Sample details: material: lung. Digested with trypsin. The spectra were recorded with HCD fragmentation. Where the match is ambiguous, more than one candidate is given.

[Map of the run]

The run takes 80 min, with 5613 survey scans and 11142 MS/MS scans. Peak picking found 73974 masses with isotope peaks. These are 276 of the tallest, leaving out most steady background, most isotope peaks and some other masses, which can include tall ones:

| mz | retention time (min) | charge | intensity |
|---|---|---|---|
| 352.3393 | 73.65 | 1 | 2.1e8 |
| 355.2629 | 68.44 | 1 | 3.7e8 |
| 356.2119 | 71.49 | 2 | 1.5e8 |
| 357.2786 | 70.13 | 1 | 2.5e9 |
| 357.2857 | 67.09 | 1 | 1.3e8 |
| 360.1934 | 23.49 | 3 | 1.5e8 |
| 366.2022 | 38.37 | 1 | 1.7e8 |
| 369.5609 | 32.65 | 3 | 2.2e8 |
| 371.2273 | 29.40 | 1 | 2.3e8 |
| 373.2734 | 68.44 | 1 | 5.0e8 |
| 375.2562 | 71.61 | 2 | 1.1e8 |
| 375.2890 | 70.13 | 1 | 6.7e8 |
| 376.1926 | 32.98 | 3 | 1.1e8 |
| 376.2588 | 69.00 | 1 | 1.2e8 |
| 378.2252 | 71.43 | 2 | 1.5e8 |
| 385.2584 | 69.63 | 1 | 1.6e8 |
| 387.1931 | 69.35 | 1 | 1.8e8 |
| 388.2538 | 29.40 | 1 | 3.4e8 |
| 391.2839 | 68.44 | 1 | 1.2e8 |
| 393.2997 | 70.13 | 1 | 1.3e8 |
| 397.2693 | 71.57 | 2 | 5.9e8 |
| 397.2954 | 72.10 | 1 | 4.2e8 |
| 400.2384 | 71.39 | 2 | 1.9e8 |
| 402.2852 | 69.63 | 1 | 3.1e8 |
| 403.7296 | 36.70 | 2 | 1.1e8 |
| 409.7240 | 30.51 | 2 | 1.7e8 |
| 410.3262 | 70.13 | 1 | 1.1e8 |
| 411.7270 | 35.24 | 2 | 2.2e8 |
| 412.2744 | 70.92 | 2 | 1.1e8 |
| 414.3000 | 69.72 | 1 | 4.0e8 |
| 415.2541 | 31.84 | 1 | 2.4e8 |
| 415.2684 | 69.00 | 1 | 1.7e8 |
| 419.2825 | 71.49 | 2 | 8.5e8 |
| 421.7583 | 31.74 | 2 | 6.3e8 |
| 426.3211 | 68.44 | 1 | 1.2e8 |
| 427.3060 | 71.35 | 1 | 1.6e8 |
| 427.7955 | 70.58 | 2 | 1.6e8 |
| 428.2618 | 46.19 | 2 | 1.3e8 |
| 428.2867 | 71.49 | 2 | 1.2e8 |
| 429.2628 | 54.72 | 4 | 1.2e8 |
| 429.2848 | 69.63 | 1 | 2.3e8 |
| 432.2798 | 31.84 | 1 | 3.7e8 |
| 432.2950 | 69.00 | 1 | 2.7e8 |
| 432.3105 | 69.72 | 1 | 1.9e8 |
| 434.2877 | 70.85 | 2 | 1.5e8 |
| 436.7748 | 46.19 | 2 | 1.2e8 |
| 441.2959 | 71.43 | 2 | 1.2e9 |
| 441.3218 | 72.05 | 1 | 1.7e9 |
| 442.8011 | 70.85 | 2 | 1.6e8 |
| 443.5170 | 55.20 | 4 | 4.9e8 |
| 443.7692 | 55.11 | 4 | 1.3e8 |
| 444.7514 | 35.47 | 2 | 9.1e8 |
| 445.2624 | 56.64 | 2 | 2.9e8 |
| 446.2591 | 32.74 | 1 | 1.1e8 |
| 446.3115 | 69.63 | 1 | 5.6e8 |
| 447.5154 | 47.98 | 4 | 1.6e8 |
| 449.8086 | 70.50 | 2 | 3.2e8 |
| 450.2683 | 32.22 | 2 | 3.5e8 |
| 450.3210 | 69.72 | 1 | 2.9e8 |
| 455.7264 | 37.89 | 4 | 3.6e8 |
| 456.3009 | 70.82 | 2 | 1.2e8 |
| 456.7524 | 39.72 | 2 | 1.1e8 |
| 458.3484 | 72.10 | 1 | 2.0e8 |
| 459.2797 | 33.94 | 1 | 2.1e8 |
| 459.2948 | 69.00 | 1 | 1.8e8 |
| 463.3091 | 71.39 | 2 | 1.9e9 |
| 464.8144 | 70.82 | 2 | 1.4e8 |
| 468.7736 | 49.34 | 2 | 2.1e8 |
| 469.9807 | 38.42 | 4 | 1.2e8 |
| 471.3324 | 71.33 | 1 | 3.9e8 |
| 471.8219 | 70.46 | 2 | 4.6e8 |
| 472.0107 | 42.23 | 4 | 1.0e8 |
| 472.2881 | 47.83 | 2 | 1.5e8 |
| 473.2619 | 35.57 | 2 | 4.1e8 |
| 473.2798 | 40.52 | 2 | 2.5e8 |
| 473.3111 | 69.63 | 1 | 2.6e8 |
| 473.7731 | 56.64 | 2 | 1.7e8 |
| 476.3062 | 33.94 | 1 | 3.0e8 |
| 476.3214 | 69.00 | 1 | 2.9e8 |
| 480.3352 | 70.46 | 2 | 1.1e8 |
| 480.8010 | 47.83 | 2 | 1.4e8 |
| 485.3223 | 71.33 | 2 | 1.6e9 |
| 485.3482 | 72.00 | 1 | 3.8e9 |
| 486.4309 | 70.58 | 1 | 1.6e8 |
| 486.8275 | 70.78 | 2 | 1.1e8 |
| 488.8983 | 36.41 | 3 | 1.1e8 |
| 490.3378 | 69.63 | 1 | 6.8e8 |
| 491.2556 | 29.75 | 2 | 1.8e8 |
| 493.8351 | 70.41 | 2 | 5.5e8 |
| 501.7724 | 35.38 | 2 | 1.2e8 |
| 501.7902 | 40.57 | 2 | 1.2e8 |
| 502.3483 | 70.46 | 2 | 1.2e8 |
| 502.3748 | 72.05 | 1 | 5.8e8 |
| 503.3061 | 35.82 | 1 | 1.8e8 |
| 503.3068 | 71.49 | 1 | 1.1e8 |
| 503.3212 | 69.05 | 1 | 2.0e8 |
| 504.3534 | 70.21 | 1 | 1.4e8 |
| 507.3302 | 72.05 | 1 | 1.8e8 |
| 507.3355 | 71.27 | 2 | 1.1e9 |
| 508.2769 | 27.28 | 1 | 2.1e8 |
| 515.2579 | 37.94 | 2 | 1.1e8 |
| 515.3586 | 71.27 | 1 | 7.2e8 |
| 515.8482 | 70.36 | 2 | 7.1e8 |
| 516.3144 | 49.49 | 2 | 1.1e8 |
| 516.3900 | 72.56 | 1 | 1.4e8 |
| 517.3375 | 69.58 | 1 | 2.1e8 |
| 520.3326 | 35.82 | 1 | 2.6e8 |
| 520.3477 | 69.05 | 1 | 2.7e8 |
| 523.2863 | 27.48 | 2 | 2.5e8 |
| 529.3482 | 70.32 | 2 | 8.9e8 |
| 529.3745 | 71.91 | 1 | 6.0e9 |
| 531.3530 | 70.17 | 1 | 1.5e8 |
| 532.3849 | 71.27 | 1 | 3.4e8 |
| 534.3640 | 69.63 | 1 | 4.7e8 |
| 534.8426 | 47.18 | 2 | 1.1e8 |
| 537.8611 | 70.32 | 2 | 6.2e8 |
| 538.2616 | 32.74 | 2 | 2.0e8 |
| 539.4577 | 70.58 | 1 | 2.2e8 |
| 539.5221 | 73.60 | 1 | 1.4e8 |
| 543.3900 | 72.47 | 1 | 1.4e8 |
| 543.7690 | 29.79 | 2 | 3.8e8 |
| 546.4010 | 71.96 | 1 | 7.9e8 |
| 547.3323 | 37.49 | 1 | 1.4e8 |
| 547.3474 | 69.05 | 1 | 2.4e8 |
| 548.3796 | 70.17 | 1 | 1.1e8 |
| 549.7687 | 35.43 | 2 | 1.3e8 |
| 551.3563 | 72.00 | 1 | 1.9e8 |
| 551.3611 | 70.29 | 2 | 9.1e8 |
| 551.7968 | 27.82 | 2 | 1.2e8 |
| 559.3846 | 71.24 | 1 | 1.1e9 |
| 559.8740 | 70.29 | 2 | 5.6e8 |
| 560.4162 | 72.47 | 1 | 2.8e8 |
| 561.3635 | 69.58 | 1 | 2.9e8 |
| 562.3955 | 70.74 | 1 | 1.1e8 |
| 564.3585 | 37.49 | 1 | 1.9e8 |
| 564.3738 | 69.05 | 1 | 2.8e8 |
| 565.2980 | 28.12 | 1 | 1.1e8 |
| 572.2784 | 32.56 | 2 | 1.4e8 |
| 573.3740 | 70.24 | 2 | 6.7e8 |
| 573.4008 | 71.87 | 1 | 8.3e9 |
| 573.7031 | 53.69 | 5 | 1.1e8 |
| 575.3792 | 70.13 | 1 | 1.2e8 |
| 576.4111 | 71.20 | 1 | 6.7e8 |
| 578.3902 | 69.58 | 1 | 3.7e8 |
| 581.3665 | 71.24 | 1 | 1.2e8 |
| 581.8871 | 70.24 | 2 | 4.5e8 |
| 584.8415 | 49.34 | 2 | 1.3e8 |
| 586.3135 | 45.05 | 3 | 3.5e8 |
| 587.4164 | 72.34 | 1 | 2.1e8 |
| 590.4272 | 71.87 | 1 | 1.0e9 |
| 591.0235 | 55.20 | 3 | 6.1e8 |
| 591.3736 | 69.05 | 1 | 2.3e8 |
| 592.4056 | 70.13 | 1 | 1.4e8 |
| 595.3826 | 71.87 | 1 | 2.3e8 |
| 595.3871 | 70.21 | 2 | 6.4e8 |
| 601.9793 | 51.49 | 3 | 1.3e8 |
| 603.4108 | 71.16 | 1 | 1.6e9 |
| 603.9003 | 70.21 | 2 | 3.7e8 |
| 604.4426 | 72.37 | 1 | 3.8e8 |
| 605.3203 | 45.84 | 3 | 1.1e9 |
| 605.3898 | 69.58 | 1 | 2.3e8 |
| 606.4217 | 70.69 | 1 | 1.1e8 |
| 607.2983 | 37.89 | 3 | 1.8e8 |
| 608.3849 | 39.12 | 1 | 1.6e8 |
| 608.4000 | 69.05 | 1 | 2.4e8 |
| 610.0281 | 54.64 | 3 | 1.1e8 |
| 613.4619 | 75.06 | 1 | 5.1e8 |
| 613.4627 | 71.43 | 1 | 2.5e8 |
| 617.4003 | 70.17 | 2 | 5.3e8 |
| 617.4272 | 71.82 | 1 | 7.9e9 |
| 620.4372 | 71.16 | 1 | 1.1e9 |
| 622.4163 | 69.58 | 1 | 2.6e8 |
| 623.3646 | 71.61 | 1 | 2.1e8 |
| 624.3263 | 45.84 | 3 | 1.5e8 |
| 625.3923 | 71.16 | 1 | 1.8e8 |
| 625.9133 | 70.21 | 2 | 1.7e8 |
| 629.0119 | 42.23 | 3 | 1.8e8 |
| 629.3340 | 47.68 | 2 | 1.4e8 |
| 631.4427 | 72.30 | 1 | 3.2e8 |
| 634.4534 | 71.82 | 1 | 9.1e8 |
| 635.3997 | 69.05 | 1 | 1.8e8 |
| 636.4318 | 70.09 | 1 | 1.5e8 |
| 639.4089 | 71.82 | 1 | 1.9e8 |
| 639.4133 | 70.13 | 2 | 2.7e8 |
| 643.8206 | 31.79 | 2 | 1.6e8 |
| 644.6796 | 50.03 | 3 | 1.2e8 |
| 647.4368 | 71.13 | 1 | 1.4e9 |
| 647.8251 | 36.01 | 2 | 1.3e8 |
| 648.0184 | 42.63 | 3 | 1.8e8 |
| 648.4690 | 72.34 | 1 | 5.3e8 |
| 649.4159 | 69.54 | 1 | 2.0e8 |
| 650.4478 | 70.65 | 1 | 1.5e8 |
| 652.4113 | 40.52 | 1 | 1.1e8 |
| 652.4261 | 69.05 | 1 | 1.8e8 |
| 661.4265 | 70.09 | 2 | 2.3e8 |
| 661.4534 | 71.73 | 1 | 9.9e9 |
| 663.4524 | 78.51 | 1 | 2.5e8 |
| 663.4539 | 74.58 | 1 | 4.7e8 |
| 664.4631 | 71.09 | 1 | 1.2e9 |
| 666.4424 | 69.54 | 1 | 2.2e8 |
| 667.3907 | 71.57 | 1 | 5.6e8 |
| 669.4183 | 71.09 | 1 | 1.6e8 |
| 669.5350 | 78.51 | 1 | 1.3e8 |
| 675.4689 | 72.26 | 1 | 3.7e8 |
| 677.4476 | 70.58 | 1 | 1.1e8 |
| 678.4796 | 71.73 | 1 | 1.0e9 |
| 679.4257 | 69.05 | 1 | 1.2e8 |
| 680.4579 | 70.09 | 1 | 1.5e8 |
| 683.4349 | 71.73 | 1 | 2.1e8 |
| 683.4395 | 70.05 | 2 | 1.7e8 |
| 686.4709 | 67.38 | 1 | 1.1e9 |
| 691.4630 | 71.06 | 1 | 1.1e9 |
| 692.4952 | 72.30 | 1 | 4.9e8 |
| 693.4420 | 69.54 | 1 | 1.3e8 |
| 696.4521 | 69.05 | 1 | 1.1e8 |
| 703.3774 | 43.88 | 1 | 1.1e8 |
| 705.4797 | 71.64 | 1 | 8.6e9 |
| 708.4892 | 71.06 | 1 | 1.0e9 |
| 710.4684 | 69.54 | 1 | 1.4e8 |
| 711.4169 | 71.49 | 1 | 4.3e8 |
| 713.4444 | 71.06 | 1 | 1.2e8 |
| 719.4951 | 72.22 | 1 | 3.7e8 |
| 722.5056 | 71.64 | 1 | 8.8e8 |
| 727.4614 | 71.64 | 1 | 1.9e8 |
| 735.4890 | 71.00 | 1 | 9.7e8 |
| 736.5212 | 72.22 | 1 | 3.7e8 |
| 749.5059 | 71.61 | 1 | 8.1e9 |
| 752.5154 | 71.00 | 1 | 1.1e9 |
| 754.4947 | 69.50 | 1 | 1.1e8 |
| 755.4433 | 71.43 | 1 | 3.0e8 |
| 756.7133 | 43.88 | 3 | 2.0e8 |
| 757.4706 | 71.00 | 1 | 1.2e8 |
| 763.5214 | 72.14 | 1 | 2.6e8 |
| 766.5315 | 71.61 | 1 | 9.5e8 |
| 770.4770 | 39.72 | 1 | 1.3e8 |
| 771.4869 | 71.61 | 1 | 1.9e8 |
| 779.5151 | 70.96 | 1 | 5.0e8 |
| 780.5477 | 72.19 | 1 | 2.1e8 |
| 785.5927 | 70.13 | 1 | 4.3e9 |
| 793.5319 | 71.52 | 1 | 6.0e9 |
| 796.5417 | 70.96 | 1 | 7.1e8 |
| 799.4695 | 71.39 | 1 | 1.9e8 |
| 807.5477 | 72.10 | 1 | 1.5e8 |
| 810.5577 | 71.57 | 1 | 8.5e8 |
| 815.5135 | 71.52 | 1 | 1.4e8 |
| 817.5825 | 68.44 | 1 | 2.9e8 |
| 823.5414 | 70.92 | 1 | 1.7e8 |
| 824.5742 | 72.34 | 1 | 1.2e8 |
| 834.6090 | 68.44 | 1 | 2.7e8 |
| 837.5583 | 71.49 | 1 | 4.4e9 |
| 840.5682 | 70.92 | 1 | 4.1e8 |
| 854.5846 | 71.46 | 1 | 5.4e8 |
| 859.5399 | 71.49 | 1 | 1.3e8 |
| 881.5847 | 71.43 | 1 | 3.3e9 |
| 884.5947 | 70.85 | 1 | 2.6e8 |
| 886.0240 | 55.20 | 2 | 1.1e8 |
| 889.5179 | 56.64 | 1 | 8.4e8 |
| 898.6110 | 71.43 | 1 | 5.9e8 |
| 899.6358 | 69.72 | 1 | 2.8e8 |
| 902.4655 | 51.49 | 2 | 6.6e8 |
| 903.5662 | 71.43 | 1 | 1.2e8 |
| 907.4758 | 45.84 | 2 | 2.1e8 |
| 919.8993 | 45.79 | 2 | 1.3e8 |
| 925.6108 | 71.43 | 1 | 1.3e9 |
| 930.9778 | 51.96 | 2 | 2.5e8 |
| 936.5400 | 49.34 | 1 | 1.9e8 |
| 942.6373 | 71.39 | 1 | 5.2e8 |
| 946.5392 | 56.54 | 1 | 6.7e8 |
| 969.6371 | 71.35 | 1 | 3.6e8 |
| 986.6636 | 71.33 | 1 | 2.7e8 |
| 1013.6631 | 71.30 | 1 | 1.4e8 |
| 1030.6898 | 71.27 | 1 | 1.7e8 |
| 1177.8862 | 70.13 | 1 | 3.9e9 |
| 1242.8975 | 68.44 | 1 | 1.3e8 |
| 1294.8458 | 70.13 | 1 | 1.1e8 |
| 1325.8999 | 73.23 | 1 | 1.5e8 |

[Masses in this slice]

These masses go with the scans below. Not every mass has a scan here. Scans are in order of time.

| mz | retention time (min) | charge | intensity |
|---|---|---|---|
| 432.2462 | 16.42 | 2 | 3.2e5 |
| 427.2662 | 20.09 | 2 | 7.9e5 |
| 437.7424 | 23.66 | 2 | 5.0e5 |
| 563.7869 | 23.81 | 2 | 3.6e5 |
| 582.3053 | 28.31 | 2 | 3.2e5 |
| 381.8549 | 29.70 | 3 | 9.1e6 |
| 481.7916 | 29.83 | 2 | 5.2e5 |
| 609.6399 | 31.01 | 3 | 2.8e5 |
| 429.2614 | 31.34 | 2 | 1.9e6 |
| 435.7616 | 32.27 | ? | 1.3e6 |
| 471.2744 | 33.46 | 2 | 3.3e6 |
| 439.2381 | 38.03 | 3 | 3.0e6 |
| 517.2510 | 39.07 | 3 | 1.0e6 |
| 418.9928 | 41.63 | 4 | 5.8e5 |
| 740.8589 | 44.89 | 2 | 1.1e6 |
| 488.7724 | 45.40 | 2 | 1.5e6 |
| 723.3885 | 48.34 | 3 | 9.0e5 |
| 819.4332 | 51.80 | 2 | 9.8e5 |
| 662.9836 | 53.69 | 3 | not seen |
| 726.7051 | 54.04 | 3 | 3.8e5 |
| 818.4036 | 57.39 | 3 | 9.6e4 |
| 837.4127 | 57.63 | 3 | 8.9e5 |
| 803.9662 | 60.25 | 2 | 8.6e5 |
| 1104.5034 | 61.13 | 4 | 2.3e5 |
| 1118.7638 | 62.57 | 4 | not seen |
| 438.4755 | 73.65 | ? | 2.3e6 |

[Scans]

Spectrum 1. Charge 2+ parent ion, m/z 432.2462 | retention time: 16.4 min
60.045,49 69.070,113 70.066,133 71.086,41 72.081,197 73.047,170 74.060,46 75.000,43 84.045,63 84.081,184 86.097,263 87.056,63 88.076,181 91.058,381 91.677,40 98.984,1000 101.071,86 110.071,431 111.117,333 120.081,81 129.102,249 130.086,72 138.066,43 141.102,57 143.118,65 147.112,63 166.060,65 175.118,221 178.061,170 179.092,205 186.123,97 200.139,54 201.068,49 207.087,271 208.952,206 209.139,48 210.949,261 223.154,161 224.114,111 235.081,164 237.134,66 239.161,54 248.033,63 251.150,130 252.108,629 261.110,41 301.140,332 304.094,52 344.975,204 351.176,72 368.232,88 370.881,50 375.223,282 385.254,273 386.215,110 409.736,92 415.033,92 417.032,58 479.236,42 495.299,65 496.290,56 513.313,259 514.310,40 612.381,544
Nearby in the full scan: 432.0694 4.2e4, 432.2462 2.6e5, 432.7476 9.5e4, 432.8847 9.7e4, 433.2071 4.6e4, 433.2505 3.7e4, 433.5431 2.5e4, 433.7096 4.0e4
Assignment: (+57.02)-GHVQPIR, 75% or GH(+57.02)VQPIR, 10% or none of these, 15%
Fragment assignments (first sequence): b2 = 252.108 | y5 = 612.381 | Imm-H = 110.071 | y6++ = 375.223 | y3 = 385.254 | Imm-L/I = 86.097 | y4 = 513.313 | y1 = 175.118 | Imm-V = 72.081 | Imm-P = 70.066 | a2 = 224.114 | y3-NH3 = 368.232 | Imm-Q = 101.071 | b3 = 351.176 | y4-H2O = 495.299 | Imm-Q-NH3 = 84.045 | a1 = 87.056 | y4-NH3 = 496.290 | b4 = 479.236 | y4 13C = 514.310

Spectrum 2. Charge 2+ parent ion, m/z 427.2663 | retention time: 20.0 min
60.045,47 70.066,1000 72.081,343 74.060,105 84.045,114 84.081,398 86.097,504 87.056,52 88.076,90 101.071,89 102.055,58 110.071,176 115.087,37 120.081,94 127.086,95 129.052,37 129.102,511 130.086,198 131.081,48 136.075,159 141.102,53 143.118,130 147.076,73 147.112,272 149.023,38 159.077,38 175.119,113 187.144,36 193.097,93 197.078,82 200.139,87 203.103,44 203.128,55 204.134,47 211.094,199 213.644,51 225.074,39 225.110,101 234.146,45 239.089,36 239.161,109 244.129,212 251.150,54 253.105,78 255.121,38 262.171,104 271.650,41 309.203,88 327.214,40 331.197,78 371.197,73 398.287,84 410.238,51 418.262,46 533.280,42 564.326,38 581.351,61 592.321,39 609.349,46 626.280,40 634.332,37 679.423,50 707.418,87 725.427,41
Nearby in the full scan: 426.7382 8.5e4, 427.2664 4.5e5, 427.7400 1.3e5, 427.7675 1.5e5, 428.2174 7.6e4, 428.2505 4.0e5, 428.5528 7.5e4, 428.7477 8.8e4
Assignment: (+57.02)-RLVPPSK, 70% or none of these, 30%
Fragment assignments: Imm-P = 70.066 | y1-H2O = 129.102 | Imm-L/I = 86.097 | Imm-K-NH3 = 84.081 | Imm-V = 72.081 | y1 = 147.112 | y1-NH3 = 130.086 | b4++ = 262.171 | b2-H2O = 309.203 | b6 = 707.418 | a3 = 398.287 | y3 = 331.197 | y4-H2O = 410.238 | a6 = 679.423 | Imm-S = 60.045 | p-H2O++ = 418.262 | y2 = 234.146 | b2 = 327.214

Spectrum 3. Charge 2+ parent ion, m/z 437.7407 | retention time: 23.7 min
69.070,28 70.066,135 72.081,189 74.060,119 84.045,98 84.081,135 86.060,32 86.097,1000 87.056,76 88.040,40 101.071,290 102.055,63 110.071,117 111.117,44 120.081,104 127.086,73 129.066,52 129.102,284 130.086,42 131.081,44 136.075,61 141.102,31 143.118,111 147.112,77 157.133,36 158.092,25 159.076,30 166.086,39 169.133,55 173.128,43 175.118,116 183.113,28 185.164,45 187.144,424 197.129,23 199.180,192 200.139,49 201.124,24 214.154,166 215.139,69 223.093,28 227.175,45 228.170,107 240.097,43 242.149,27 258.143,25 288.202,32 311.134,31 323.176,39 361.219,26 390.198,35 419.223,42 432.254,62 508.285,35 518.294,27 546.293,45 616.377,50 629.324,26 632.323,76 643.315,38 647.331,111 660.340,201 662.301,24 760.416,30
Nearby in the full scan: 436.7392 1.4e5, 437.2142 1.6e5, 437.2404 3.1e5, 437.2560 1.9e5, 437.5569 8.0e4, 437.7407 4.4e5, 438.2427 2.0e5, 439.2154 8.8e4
Assignment: GGLTNERK, 90%
Fragment assignments: Imm-L/I = 86.097 | y1-H2O = 129.102 | Imm-K-NH3 = 84.081 | Imm-T = 74.060 | y5 = 647.331 | Imm-E-H2O = 84.045 | y1 = 147.112 | a2 = 87.056 | Imm-E = 102.055 | y3 = 432.254 | a3 = 200.139 | y4 = 546.293 | y1-NH3 = 130.086 | y6 = 760.416 | y5-H2O = 629.324

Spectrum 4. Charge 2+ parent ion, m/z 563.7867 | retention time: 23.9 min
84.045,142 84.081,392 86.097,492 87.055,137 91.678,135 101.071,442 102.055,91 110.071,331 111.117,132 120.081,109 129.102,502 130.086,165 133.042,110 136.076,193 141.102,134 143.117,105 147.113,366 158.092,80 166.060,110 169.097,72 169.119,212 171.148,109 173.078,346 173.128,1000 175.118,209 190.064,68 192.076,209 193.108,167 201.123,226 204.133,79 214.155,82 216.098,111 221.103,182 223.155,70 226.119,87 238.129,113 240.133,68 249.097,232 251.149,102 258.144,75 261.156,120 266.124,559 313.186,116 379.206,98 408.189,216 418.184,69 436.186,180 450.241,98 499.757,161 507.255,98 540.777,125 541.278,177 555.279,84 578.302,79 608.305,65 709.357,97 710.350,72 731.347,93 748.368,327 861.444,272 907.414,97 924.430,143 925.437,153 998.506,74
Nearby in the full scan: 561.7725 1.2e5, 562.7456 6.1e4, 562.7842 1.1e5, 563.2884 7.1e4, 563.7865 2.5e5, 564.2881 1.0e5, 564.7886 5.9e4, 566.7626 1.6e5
Assignment: (+57.02)-AHIAQLC(+57.02)EK, 80% or none of these, 20%
Fragment assignments: b2 = 266.124 | y1-H2O = 129.102 | Imm-L/I = 86.097 | a1 = 101.071 | Imm-K-NH3 = 84.081 | y1 = 147.113 | Imm-H = 110.071 | y6 = 748.368 | y7 = 861.444 | y3 = 436.186 | y1-NH3 = 130.086 | y8++ = 499.757 | Imm-E-H2O = 84.045 | internal-IAQ = 313.186 | a2 = 238.129 | Imm-C(cam) = 133.042 | b4 = 450.241 | b3 = 379.206 | Imm-E = 102.055 | p-NH3++ = 555.279 | b5 = 578.302 | y2-H2O = 258.144 | y8 = 998.506

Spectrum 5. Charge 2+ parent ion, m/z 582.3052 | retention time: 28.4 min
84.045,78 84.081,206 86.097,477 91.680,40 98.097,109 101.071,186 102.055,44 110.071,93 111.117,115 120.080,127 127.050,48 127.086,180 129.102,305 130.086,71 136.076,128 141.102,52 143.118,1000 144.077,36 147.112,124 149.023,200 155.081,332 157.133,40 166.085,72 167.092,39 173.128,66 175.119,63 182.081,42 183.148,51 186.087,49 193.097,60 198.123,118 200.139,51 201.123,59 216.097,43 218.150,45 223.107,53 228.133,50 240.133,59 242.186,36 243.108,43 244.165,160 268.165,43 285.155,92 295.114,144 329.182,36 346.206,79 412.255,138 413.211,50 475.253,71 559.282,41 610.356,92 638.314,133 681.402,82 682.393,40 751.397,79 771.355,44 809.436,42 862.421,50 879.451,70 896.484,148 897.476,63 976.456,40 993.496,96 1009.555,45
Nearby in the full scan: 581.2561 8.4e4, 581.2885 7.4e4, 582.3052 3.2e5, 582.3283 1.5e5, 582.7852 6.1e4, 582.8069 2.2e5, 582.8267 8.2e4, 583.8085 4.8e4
Assignment: (+57.02)-INQLYEQAK, 90%
Fragment assignments: a1 = 143.118 | Imm-L/I = 86.097 | y1-H2O = 129.102 | Imm-K-NH3 = 84.081 | Imm-Q = 101.071 | y5 = 638.314 | Imm-Y = 136.076 | y1 = 147.112 | y8 = 993.496 | b2 = 285.155 | y3 = 346.206 | y6 = 751.397 | Imm-E-H2O = 84.045 | y4 = 475.253 | y1-NH3 = 130.086 | y7 = 879.451 | y2-NH3 = 201.123 | y2-H2O = 200.139 | y7-NH3 = 862.421 | b3 = 413.211 | y2 = 218.150 | Imm-E = 102.055 | y3-NH3 = 329.182

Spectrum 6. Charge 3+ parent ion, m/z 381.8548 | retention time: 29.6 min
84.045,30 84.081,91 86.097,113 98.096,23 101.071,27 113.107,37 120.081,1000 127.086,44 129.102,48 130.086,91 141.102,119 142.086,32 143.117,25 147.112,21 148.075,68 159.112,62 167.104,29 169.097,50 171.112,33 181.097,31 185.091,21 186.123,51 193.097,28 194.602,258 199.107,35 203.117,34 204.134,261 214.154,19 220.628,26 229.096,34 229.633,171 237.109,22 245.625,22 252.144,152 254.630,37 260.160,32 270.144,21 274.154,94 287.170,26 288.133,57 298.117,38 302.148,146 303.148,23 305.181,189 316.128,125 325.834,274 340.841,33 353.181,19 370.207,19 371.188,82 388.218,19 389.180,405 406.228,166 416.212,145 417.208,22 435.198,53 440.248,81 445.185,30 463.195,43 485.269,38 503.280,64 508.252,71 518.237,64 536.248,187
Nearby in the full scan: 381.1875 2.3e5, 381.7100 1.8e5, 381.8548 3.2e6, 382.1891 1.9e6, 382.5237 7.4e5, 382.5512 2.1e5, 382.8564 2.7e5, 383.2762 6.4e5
Assignment: unknown

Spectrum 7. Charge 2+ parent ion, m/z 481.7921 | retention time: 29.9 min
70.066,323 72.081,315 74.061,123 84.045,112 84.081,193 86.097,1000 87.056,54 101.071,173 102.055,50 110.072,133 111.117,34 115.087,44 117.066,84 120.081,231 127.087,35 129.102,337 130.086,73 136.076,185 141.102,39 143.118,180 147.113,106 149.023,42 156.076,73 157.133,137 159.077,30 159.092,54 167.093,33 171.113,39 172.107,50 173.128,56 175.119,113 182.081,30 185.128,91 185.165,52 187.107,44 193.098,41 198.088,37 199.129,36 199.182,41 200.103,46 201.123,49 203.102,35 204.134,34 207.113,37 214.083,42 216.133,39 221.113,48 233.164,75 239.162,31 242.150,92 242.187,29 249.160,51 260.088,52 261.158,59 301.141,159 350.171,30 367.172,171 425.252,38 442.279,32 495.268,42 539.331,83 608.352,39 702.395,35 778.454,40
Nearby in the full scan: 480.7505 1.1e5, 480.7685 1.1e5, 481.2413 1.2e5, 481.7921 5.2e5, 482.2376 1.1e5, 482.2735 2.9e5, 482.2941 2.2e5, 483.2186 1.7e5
Assignment: LAGLLKPGGH, 95%
Fragment assignments: Imm-L/I = 86.097 | Imm-P = 70.066 | Imm-K-NH3 = 84.081 | y4 = 367.172 | a2 = 157.133 | Imm-H = 110.072 | b3 = 242.150 | b2 = 185.128 | y1 = 156.076 | y5 = 495.268 | y8 = 778.454 | y6 = 608.352 | y9++ = 425.252

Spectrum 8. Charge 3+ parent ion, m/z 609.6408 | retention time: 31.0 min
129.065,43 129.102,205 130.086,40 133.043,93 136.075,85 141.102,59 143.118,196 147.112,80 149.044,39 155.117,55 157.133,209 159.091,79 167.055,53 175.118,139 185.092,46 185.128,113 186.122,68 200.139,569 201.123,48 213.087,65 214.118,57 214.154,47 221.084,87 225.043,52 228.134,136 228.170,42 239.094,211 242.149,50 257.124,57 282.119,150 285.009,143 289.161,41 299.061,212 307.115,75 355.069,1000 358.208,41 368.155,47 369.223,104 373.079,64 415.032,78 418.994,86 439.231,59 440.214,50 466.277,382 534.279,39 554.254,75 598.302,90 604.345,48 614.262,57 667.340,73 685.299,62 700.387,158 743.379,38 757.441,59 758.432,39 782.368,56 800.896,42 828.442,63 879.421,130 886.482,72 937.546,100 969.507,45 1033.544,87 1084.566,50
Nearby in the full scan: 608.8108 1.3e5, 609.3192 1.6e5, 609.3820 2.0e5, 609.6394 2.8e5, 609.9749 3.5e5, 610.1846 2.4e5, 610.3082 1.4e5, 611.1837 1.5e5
Assignment: (+57.02)-GLNSWQQQQPHPPPR, 70% or none of these, 30%
Fragment assignments: a2 = 200.139 | y4 = 466.277 | y6 = 700.387 | y1 = 175.118 | b2 = 228.134 | y3 = 369.223 | y10-NH3++ = 598.302 | Imm-W = 159.091 | y7 = 828.442 | y9 = 1084.566

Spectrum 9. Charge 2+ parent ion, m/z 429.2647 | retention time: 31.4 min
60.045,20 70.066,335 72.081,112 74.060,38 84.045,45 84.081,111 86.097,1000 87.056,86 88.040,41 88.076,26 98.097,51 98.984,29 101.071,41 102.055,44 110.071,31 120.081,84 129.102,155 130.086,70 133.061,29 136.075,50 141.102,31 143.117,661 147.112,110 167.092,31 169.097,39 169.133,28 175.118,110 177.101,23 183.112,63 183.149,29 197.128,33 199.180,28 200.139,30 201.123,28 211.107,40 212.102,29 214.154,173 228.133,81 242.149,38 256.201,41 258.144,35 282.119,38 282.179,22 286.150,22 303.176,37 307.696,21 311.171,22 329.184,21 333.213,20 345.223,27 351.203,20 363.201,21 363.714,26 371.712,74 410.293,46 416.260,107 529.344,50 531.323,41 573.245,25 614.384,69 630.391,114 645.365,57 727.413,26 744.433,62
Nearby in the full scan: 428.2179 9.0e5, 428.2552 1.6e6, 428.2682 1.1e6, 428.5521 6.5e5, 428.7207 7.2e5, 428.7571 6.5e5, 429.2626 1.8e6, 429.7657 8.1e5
Assignment: LNTLLQR, 90%
Fragment assignments: Imm-L/I = 86.097 | y5 = 630.391 | y1 = 175.118 | y3 = 416.260 | Imm-N = 87.056 | b2 = 228.133 | y6 = 744.433 | y4 = 529.344 | Imm-Q-NH3 = 84.045 | Imm-Q = 101.071 | b2-NH3 = 211.107 | Imm-T = 74.060 | y2 = 303.176 | a2 = 200.139 | y6-NH3 = 727.413 | y6-H2O++ = 363.714 | b3-H2O = 311.171 | y2-NH3 = 286.150 | b3 = 329.184

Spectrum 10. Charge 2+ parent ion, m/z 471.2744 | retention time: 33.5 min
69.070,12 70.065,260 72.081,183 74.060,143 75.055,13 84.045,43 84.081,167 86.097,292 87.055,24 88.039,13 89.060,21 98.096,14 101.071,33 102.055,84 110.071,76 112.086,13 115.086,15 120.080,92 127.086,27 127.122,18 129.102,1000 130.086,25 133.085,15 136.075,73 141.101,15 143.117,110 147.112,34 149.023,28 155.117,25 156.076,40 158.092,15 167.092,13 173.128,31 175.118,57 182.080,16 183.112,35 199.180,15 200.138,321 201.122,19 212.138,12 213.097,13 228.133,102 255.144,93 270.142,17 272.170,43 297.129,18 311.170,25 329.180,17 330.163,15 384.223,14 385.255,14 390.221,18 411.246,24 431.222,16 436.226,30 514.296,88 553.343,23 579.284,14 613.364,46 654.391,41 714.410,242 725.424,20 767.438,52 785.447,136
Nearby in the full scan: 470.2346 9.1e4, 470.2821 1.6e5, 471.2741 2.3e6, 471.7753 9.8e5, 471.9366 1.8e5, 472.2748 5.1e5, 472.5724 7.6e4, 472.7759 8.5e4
Assignment: AISGILDPR, 75% or none of these, 25%
Fragment assignments: Imm-L/I = 86.097 | Imm-P = 70.065 | y2-NH3 = 255.144 | y1 = 175.118 | y5 = 613.364 | b4-H2O = 311.170 | b4 = 329.180 | y1-NH3 = 158.092 | Imm-R-NH3 = 112.086 | Imm-D = 88.039

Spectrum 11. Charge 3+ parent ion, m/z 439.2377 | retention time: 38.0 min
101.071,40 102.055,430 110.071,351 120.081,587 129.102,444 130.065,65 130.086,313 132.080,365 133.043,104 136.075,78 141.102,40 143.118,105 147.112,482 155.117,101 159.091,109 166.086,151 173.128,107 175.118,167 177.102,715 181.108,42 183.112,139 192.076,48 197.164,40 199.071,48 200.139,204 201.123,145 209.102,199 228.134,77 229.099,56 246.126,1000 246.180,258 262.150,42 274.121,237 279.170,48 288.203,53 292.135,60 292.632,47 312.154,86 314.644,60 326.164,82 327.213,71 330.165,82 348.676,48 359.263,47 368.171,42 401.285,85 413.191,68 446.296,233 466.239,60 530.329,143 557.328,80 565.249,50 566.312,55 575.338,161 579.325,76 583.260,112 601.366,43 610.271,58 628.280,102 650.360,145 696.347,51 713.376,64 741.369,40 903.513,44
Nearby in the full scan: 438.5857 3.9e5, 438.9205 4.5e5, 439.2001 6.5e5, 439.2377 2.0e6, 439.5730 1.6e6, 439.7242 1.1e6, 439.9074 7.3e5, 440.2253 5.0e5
Assignment: (+57.02)-FAHTNIESLVK, 50% or FAH(+57.02)TNIESLVK, 20% or none of these, 30%
Fragment assignments (first sequence): a1 = 177.102 | Imm-F = 120.081 | y1 = 147.112 | y1-H2O = 129.102 | Imm-E = 102.055 | Imm-H = 110.071 | y1-NH3 = 130.086 | y2 = 246.180 | y4 = 446.296 | y5 = 575.338 | b5 = 628.280 | internal-IES-H2O = 312.154 | internal-IES = 330.165 | y5-H2O = 557.328 | b3 = 413.191 | a6 = 713.376 | b5++ = 314.644 | internal-HTNI = 466.239 | b5-H2O = 610.271 | y5-H2O++ = 279.170 | y3 = 359.263 | y8 = 903.513 | b6 = 741.369

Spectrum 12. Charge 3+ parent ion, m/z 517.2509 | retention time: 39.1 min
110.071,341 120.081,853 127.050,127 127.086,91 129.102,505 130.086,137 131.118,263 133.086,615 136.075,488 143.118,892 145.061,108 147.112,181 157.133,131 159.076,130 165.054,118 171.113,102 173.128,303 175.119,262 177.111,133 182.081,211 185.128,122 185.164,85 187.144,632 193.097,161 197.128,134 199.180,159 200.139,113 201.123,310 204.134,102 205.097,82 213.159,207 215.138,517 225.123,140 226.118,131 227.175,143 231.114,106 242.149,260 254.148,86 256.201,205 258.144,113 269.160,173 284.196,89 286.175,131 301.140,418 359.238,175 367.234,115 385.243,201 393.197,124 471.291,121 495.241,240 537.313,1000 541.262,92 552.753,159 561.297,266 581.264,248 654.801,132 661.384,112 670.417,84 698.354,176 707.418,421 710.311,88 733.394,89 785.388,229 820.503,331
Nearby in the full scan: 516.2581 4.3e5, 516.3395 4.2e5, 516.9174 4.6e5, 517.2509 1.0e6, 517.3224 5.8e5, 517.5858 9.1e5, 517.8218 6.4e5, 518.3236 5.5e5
Assignment: IQFGN(+0.98)GFSHSDALR, 98%
Fragment assignments: Imm-F = 120.081 | Imm-H = 110.071 | y5 = 561.297 | y1 = 175.119 | b2 = 242.149 | y11++ = 581.264 | y7 = 785.388 | y6 = 698.354 | y3 = 359.238 | y10++ = 552.753 | b2-NH3 = 225.123 | y12++ = 654.801 | y7++ = 393.197 | y13-NH3++ = 710.311

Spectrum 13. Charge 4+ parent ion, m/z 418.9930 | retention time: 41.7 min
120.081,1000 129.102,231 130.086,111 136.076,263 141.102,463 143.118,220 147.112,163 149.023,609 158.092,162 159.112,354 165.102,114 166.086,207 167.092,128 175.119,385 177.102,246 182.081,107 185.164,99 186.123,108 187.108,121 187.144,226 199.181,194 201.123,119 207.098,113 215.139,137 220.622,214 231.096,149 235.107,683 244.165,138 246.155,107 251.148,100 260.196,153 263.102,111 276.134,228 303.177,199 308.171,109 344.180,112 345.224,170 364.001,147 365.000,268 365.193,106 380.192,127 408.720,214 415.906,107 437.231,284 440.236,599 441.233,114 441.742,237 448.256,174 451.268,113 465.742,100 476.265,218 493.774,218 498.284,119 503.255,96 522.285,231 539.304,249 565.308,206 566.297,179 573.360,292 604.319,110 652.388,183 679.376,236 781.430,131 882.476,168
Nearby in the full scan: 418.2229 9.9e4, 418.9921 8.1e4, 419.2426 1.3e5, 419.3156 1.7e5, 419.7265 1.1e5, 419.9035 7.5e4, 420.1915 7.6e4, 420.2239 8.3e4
Assignment: (+57.02)-KLEHLITELVHQR, 75% or KLEH(+57.02)LITELVHQR, 10% or none of these, 15%
Fragment assignments (first sequence): y3 = 440.236 | b2-H2O++ = 141.102 | y1 = 175.119 | y4 = 539.304 | y7++ = 441.742 | y3++ = 220.622 | b4 = 565.308 | y2 = 303.177 | y5 = 652.388 | y7 = 882.476 | y1-NH3 = 158.092 | y6 = 781.430 | internal-LEH = 380.192 | y8++ = 498.284 | y3 13C = 441.233 | internal-ITE = 344.180 | b1 = 186.123 | y10+++ = 415.906 | internal-VHQ = 365.193

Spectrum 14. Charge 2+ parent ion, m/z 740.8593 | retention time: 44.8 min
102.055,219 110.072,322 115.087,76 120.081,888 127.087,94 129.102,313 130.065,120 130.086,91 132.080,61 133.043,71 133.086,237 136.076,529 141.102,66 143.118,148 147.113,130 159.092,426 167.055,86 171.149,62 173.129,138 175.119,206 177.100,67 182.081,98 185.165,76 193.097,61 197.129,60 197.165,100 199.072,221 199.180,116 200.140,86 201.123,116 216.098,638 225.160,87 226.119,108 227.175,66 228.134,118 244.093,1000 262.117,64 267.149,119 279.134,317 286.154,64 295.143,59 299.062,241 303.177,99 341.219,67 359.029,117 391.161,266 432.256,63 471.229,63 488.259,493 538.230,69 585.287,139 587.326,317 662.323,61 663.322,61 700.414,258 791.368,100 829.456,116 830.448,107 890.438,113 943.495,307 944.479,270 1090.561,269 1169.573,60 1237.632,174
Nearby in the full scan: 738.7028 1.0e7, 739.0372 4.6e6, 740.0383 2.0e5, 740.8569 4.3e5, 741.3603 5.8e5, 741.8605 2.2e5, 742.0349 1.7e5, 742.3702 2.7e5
Assignment: (+57.02)-GEFFNELVGQQR, 70% or none of these, 30%
Fragment assignments: b2 = 244.093 | Imm-F = 120.081 | a2 = 216.098 | y4 = 488.259 | y5 = 587.326 | y8 = 943.495 | y9 = 1090.561 | b3 = 391.161 | y6 = 700.414 | Imm-E = 102.055 | y1 = 175.119 | y10 = 1237.632 | internal-FF-CO = 267.149 | y7 = 829.456 | y7 13C = 830.448 | y2 = 303.177 | b4 = 538.230 | internal-FN = 262.117 | y2-NH3 = 286.154 | y4-NH3 = 471.229 | internal-FF = 295.143

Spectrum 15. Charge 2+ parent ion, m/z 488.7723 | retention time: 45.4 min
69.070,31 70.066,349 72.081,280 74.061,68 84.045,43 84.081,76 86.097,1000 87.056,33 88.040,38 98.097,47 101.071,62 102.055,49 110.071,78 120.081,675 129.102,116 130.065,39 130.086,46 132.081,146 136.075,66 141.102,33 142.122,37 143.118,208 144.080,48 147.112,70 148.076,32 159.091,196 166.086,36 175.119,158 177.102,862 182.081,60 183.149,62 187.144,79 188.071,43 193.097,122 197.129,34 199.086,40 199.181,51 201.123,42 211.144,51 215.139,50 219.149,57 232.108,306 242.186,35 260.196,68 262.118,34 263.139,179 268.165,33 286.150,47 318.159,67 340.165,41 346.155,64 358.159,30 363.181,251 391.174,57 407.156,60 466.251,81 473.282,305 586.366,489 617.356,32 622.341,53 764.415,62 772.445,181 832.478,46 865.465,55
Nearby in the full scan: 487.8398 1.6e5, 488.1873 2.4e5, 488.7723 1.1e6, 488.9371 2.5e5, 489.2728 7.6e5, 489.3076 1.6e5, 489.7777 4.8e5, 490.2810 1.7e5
Assignment: (+57.02)-FWIGLQR, 85% or none of these, 15%
Fragment assignments: Imm-L/I = 86.097 | a1 = 177.102 | Imm-F = 120.081 | y5 = 586.366 | y4 = 473.282 | a2 = 363.181 | Imm-W = 159.091 | y6 = 772.445 | y1 = 175.119 | Imm-Q = 101.071 | b2 = 391.174 | y2-NH3 = 286.150 | Imm-Q-NH3 = 84.045

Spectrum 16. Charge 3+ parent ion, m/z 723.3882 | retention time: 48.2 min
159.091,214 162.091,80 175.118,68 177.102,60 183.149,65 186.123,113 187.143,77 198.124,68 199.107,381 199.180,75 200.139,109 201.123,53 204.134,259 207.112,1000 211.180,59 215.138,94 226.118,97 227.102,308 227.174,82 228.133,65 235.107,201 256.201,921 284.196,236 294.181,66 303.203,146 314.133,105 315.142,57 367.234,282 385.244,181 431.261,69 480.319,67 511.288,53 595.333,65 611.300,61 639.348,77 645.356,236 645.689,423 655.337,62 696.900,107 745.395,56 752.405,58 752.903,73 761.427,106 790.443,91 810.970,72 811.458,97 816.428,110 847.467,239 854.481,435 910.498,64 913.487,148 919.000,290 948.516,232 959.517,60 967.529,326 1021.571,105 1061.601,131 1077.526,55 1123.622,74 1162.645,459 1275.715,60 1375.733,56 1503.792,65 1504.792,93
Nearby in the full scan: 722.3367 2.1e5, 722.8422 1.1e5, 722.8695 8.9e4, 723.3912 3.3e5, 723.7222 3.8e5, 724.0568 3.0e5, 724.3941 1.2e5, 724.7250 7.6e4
Assignment: AVIFC(+57.02)LSADKKC(+57.02)IVVEEGK with an M+2 precursor, 75% or none of these, 25%
Fragment assignments: a3 = 256.201 | y2 = 204.134 | b3 = 284.196 | y2-H2O = 186.123 | b4 = 431.261 | y10++ = 595.333 | b13-NH3++ = 745.395 | y12 = 1375.733

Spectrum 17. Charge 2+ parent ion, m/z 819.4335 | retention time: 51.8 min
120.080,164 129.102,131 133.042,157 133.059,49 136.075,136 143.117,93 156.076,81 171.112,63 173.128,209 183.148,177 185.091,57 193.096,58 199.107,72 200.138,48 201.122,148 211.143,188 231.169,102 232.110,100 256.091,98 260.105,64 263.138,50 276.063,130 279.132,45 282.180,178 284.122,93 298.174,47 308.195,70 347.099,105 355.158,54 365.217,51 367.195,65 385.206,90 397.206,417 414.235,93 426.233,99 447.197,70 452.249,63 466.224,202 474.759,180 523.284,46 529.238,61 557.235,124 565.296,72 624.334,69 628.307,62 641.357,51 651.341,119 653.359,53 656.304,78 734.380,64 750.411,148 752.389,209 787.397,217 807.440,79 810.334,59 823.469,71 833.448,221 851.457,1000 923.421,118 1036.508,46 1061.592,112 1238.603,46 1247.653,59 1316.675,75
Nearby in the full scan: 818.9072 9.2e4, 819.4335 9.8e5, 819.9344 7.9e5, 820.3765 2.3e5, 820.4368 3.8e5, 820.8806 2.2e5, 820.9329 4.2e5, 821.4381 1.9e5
Assignment: TPPLGSAQVPLADC(+57.02)VL, 90%
Fragment assignments: b9 = 851.457 | internal-PLAD = 397.206 | b9-H2O = 833.448 | y7 = 787.397 | b8 = 752.389 | internal-PLA = 282.180 | Imm-C(cam) = 133.042 | internal-PLADC(+57.02) = 557.235 | b11 = 1061.592 | internal-ADC(+57.02) = 347.099 | y2 = 231.169 | internal-PLGSA = 426.233 | internal-PLADC(+57.02)V = 656.304 | b2 = 199.107 | a9 = 823.469 | internal-PPL = 308.195 | b7 = 624.334 | b8-H2O = 734.380 | a2 = 171.112 | internal-PPLGS = 452.249 | b13 = 1247.653 | internal-PPLG = 365.217 | internal-PPLGSA = 523.284

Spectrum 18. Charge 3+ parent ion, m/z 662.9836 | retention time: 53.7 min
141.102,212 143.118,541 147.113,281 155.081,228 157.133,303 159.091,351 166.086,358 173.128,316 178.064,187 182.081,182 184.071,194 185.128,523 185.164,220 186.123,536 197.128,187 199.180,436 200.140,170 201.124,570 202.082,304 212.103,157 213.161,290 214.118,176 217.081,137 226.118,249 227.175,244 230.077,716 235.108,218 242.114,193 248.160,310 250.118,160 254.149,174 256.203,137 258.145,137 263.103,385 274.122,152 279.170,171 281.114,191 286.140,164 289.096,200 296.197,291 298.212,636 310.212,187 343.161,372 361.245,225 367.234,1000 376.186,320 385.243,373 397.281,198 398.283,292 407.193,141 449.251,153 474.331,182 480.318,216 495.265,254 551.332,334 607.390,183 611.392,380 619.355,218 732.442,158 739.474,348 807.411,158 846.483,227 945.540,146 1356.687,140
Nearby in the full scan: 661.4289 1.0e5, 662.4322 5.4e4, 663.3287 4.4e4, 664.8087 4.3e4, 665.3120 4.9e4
Assignment: NDLC(+57.02)QEC(+57.02)EDIVHLLTK, 99%
Fragment assignments: b2 = 230.077 | y5 = 611.392 | b3 = 343.161 | y2 = 248.160 | a2 = 202.082 | y1 = 147.113 | y3 = 361.245 | y4 = 474.331 | y11 = 1356.687

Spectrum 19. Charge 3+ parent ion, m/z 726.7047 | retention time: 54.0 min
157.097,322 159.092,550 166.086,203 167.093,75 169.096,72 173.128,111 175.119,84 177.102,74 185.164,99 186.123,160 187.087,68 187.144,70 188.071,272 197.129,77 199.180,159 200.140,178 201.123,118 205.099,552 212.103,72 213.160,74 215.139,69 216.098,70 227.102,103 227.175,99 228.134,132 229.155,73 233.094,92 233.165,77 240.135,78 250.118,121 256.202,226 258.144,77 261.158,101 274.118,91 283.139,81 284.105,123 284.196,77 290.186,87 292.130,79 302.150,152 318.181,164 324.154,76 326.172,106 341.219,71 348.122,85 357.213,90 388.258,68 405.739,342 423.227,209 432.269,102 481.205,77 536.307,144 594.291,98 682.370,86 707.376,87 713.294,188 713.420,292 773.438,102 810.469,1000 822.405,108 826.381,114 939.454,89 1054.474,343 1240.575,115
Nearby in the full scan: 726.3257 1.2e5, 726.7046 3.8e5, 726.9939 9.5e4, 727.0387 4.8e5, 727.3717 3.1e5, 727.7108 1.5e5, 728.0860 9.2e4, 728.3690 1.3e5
Assignment: TMDIDHILDWQPPEVIQK, 99%
Fragment assignments: y7 = 810.469 | a2 = 205.099 | Imm-W = 159.092 | b9 = 1054.474 | y7++ = 405.739 | y6 = 713.420 | internal-PPEV = 423.227 | b6 = 713.294 | internal-IL-CO = 199.180 | internal-PPEVI = 536.307 | b10 = 1240.575 | b7 = 826.381 | internal-PEV = 326.172 | internal-PE = 227.102 | internal-IL = 227.175 | internal-VI-CO = 185.164 | b2 = 233.094 | y6++ = 357.213 | b8 = 939.454 | b3 = 348.122 | y2-NH3 = 258.144 | internal-DIDH = 481.205 | internal-PPE = 324.154 | internal-VI = 213.160 | internal-VIQ = 341.219 | y3 = 388.258

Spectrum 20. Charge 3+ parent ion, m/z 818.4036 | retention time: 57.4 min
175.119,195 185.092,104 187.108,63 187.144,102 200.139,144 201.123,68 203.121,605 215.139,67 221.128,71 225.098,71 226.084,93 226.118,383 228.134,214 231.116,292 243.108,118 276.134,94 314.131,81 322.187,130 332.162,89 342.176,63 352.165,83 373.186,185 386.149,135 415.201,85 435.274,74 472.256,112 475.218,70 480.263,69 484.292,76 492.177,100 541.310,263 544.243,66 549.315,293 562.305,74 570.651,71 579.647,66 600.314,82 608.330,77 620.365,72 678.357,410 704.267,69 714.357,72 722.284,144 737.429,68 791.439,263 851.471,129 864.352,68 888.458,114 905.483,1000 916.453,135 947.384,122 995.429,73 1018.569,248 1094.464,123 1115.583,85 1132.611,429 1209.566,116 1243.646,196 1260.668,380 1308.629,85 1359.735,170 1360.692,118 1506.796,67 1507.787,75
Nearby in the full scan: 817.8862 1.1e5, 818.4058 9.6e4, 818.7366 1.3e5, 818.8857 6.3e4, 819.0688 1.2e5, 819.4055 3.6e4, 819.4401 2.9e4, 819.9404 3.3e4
Assignment: MVTTEC(+57.02)PQFVQNINIENLFR, 99%
Fragment assignments: y7 = 905.483 | a2 = 203.121 | y9 = 1132.611 | y5 = 678.357 | internal-PQ = 226.118 | y10 = 1260.668 | y4 = 549.315 | b2 = 231.116 | y6 = 791.439 | y8 = 1018.569 | internal-VQ = 228.134 | y10-NH3 = 1243.646 | y1 = 175.119 | internal-PQF = 373.186 | y11 = 1359.735 | b6 = 722.284 | internal-VQ-CO = 200.139 | internal-C(+57.02)PQ = 386.149 | y2 = 322.187 | b9 = 1094.464 | internal-QN = 243.108 | y7-NH3 = 888.458 | internal-PQFV = 472.256 | internal-TTEC(+57.02) = 492.177 | internal-QF = 276.134 | b3 = 332.162 | b4-H2O = 415.201 | y9-NH3 = 1115.583 | internal-PQFVQ = 600.314 | y12 13C = 1507.787 | y3 = 435.274 | internal-PQFVQN = 714.357 | b6-H2O = 704.267 | internal-VT = 201.123 | y12 = 1506.796 | b5-H2O = 544.243 | internal-VQN = 342.176

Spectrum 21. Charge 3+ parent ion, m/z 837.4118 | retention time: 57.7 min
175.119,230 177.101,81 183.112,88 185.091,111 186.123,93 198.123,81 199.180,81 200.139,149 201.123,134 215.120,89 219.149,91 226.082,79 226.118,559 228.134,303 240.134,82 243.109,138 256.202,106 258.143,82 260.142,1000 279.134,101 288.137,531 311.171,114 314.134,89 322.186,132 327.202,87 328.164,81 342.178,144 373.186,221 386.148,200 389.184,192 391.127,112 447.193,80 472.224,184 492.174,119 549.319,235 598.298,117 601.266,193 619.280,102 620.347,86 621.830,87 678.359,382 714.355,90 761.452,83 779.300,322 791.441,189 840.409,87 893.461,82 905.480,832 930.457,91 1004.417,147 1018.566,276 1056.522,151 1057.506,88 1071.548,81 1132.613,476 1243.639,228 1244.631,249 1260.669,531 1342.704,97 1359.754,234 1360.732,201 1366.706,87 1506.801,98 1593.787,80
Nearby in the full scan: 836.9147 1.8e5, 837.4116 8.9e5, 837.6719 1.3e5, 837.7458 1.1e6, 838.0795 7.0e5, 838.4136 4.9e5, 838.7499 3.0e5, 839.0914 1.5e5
Compared with scan 20, this peptide measures about 57.02 Da heavier. Shared peaks include scan 20's y5, y6, y7, y8, y9, y10, y11 and y12. Shifted by that mass: scan 20's b2 to 288.137, b3 to 389.184, b6 to 779.300.
Assignment: (+57.02)-MVTTEC(+57.02)PQFVQNINIENLFR, 65% or none of these, 35%
Fragment assignments: a2 = 260.142 | y7 = 905.480 | internal-PQ = 226.118 | b2 = 288.137 | y10 = 1260.669 | y9 = 1132.613 | y5 = 678.359 | b6 = 779.300 | internal-VQ = 228.134 | y8 = 1018.566 | y10-NH3 13C = 1244.631 | y4 = 549.319 | y11 = 1359.754 | y1 = 175.119 | y10-NH3 = 1243.639 | internal-PQF = 373.186 | internal-C(+57.02)PQ = 386.148 | b5-H2O = 601.266 | b3 = 389.184 | y6 = 791.441 | b4-H2O = 472.224 | internal-VQ-CO = 200.139 | b8 = 1004.417 | internal-VQN = 342.178 | internal-QN = 243.109 | internal-VT = 201.123 | y2 = 322.186 | internal-TTEC(+57.02) = 492.174 | internal-TEC(+57.02) = 391.127 | b5 = 619.280 | y12 = 1506.801 | y11-NH3 = 1342.704 | internal-PQFVQN = 714.355 | internal-VT-H2O = 183.112 | y10-H2O++ = 621.830 | internal-PQ-CO = 198.123

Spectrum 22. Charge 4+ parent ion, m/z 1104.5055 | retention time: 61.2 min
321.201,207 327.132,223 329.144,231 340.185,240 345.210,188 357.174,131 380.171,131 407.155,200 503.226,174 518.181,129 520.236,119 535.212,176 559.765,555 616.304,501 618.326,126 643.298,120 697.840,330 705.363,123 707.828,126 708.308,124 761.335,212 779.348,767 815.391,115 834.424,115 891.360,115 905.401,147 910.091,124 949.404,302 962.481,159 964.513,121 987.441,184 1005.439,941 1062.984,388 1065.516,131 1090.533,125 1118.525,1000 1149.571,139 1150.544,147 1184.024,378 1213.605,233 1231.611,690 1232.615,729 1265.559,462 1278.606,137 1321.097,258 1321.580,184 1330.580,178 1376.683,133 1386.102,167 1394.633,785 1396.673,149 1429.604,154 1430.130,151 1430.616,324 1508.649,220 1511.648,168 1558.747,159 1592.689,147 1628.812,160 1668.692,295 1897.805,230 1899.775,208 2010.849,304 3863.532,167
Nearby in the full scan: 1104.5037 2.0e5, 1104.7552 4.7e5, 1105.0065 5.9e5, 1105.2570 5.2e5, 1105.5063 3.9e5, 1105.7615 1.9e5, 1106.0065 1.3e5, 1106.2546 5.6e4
Assignment: HPYFYAPELLYYAEQYNEILTQC(+57.02)C(+57.02)AEADKESC(+57.02)LTPK, 99%
Fragment assignments: b9 = 1118.525 | b8 = 1005.439 | b6 = 779.348 | b10 13C = 1232.615 | b10 = 1231.611 | b9++ = 559.765 | b10++ = 616.304 | y21++ = 1265.559 | y20++ = 1184.024 | b11++ = 697.840 | y17 = 2010.849 | y16++ = 949.404 | y14 = 1668.692 | y22-NH3++ = 1321.097 | internal-PEL = 340.185 | b10-H2O = 1213.605 | internal-AEQ = 329.144 | y16 = 1897.805 | internal-YY = 327.132 | y13 = 1508.649 | b6-H2O = 761.335 | internal-YNE = 407.155 | y3 = 345.210 | y22-NH3++ 13C = 1321.580 | b8-H2O = 987.441 | internal-EQYN = 535.212 | b8++ = 503.226 | y8 = 962.481 | y24++ = 1429.604 | y26++ = 1592.689 | b11-H2O = 1376.683 | b3-H2O = 380.171 | internal-NEI = 357.174 | y5 = 618.326 | a9 = 1090.533 | b5 = 708.308 | y6 = 705.363 | internal-YNEI = 520.236

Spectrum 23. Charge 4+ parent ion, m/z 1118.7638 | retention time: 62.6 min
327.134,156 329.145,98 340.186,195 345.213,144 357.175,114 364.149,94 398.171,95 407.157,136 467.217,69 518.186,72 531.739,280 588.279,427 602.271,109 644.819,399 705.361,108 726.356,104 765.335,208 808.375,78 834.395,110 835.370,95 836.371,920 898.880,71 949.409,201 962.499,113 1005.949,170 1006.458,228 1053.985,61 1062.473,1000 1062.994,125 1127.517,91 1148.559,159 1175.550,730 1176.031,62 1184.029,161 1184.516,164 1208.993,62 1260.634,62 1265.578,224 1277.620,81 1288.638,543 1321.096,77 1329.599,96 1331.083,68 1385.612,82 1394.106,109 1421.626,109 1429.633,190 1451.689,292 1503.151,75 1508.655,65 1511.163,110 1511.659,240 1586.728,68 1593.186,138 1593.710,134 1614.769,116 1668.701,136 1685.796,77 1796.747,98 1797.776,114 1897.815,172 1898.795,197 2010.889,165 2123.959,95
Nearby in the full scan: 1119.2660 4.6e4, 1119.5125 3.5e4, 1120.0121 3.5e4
Assignment: H(+57.02)PYFYAPELLYYAEQYNEILTQC(+57.02)C(+57.02)AEADKESC(+57.02)LTPK, 40% or (+57.02)-HPYFYAPELLYYAEQYNEILTQC(+57.02)C(+57.02)AEADKESC(+57.02)LTPK, 15% or none of these, 45%
Fragment assignments (first sequence): b8 = 1062.473 | b6 = 836.371 | b9 = 1175.550 | b10 = 1288.638 | b9++ = 588.279 | b10++ = 644.819 | b11 = 1451.689 | b8++ = 531.739 | y25++ 13C = 1511.659 | y17++ 13C = 1006.458 | y21++ = 1265.578 | b5 = 765.335 | y16++ = 949.409 | y16 13C = 1898.795 | internal-PEL = 340.186 | y24++ = 1429.633 | y16 = 1897.815 | y17++ = 1005.949 | y17 = 2010.889 | y20++ 13C = 1184.516 | y20++ = 1184.029 | y10 = 1148.559 | internal-YY = 327.134 | y3 = 345.213 | internal-YNE = 407.157 | y14 = 1668.701 | b12 = 1614.769 | internal-NEI = 357.175 | y15 13C = 1797.776 | y8 = 962.499 | y7 = 834.395 | y25++ = 1511.163 | b4 = 602.271 | y23++ = 1394.106 | y6 = 705.361 | b11++ = 726.356 | y15 = 1796.747 | internal-AEQ = 329.145 | y22++ = 1329.599 | y18 = 2123.959 | internal-YYA = 398.171 | internal-YAE = 364.149 | y23-NH3++ = 1385.612 | y11 = 1277.620 | a6 = 808.375 | y22-NH3++ = 1321.096 | b13 = 1685.796 | y15++ = 898.880 | b7++ = 467.217 | y13 = 1508.655 | a10 = 1260.634 | y18-NH3++ = 1053.985

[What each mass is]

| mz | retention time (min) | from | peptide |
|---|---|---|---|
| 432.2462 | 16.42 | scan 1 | (+57.02)-GHVQPIR (site uncertain) |
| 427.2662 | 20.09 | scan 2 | (+57.02)-RLVPPSK (uncertain) |
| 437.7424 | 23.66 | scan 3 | GGLTNERK |
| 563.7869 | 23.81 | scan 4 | (+57.02)-AHIAQLC(+57.02)EK (uncertain) |
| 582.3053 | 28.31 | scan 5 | (+57.02)-INQLYEQAK |
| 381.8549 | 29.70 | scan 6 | not assigned |
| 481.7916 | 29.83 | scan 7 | LAGLLKPGGH |
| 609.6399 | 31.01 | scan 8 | (+57.02)-GLNSWQQQQPHPPPR (uncertain) |
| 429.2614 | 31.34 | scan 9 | LNTLLQR |
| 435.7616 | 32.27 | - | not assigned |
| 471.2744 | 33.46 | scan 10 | AISGILDPR (uncertain) |
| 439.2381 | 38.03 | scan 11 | (+57.02)-FAHTNIESLVK (uncertain) |
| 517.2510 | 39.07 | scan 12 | IQFGN(+0.98)GFSHSDALR |
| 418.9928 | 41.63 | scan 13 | (+57.02)-KLEHLITELVHQR (site uncertain) |
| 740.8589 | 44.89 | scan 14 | (+57.02)-GEFFNELVGQQR (uncertain) |
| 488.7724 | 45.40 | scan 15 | (+57.02)-FWIGLQR |
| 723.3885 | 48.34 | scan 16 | AVIFC(+57.02)LSADKKC(+57.02)IVVEEGK with an M+2 precursor (uncertain) |
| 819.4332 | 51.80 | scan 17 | TPPLGSAQVPLADC(+57.02)VL |
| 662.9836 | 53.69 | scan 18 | NDLC(+57.02)QEC(+57.02)EDIVHLLTK |
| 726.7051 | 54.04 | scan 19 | TMDIDHILDWQPPEVIQK |
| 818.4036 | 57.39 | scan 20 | MVTTEC(+57.02)PQFVQNINIENLFR |
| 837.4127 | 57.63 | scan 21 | (+57.02)-MVTTEC(+57.02)PQFVQNINIENLFR (uncertain) |
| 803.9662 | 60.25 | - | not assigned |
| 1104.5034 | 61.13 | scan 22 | HPYFYAPELLYYAEQYNEILTQC(+57.02)C(+57.02)AEADKESC(+57.02)LTPK |
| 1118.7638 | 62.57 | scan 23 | H(+57.02)PYFYAPELLYYAEQYNEILTQC(+57.02)C(+57.02)AEADKESC(+57.02)LTPK (only a guess) |
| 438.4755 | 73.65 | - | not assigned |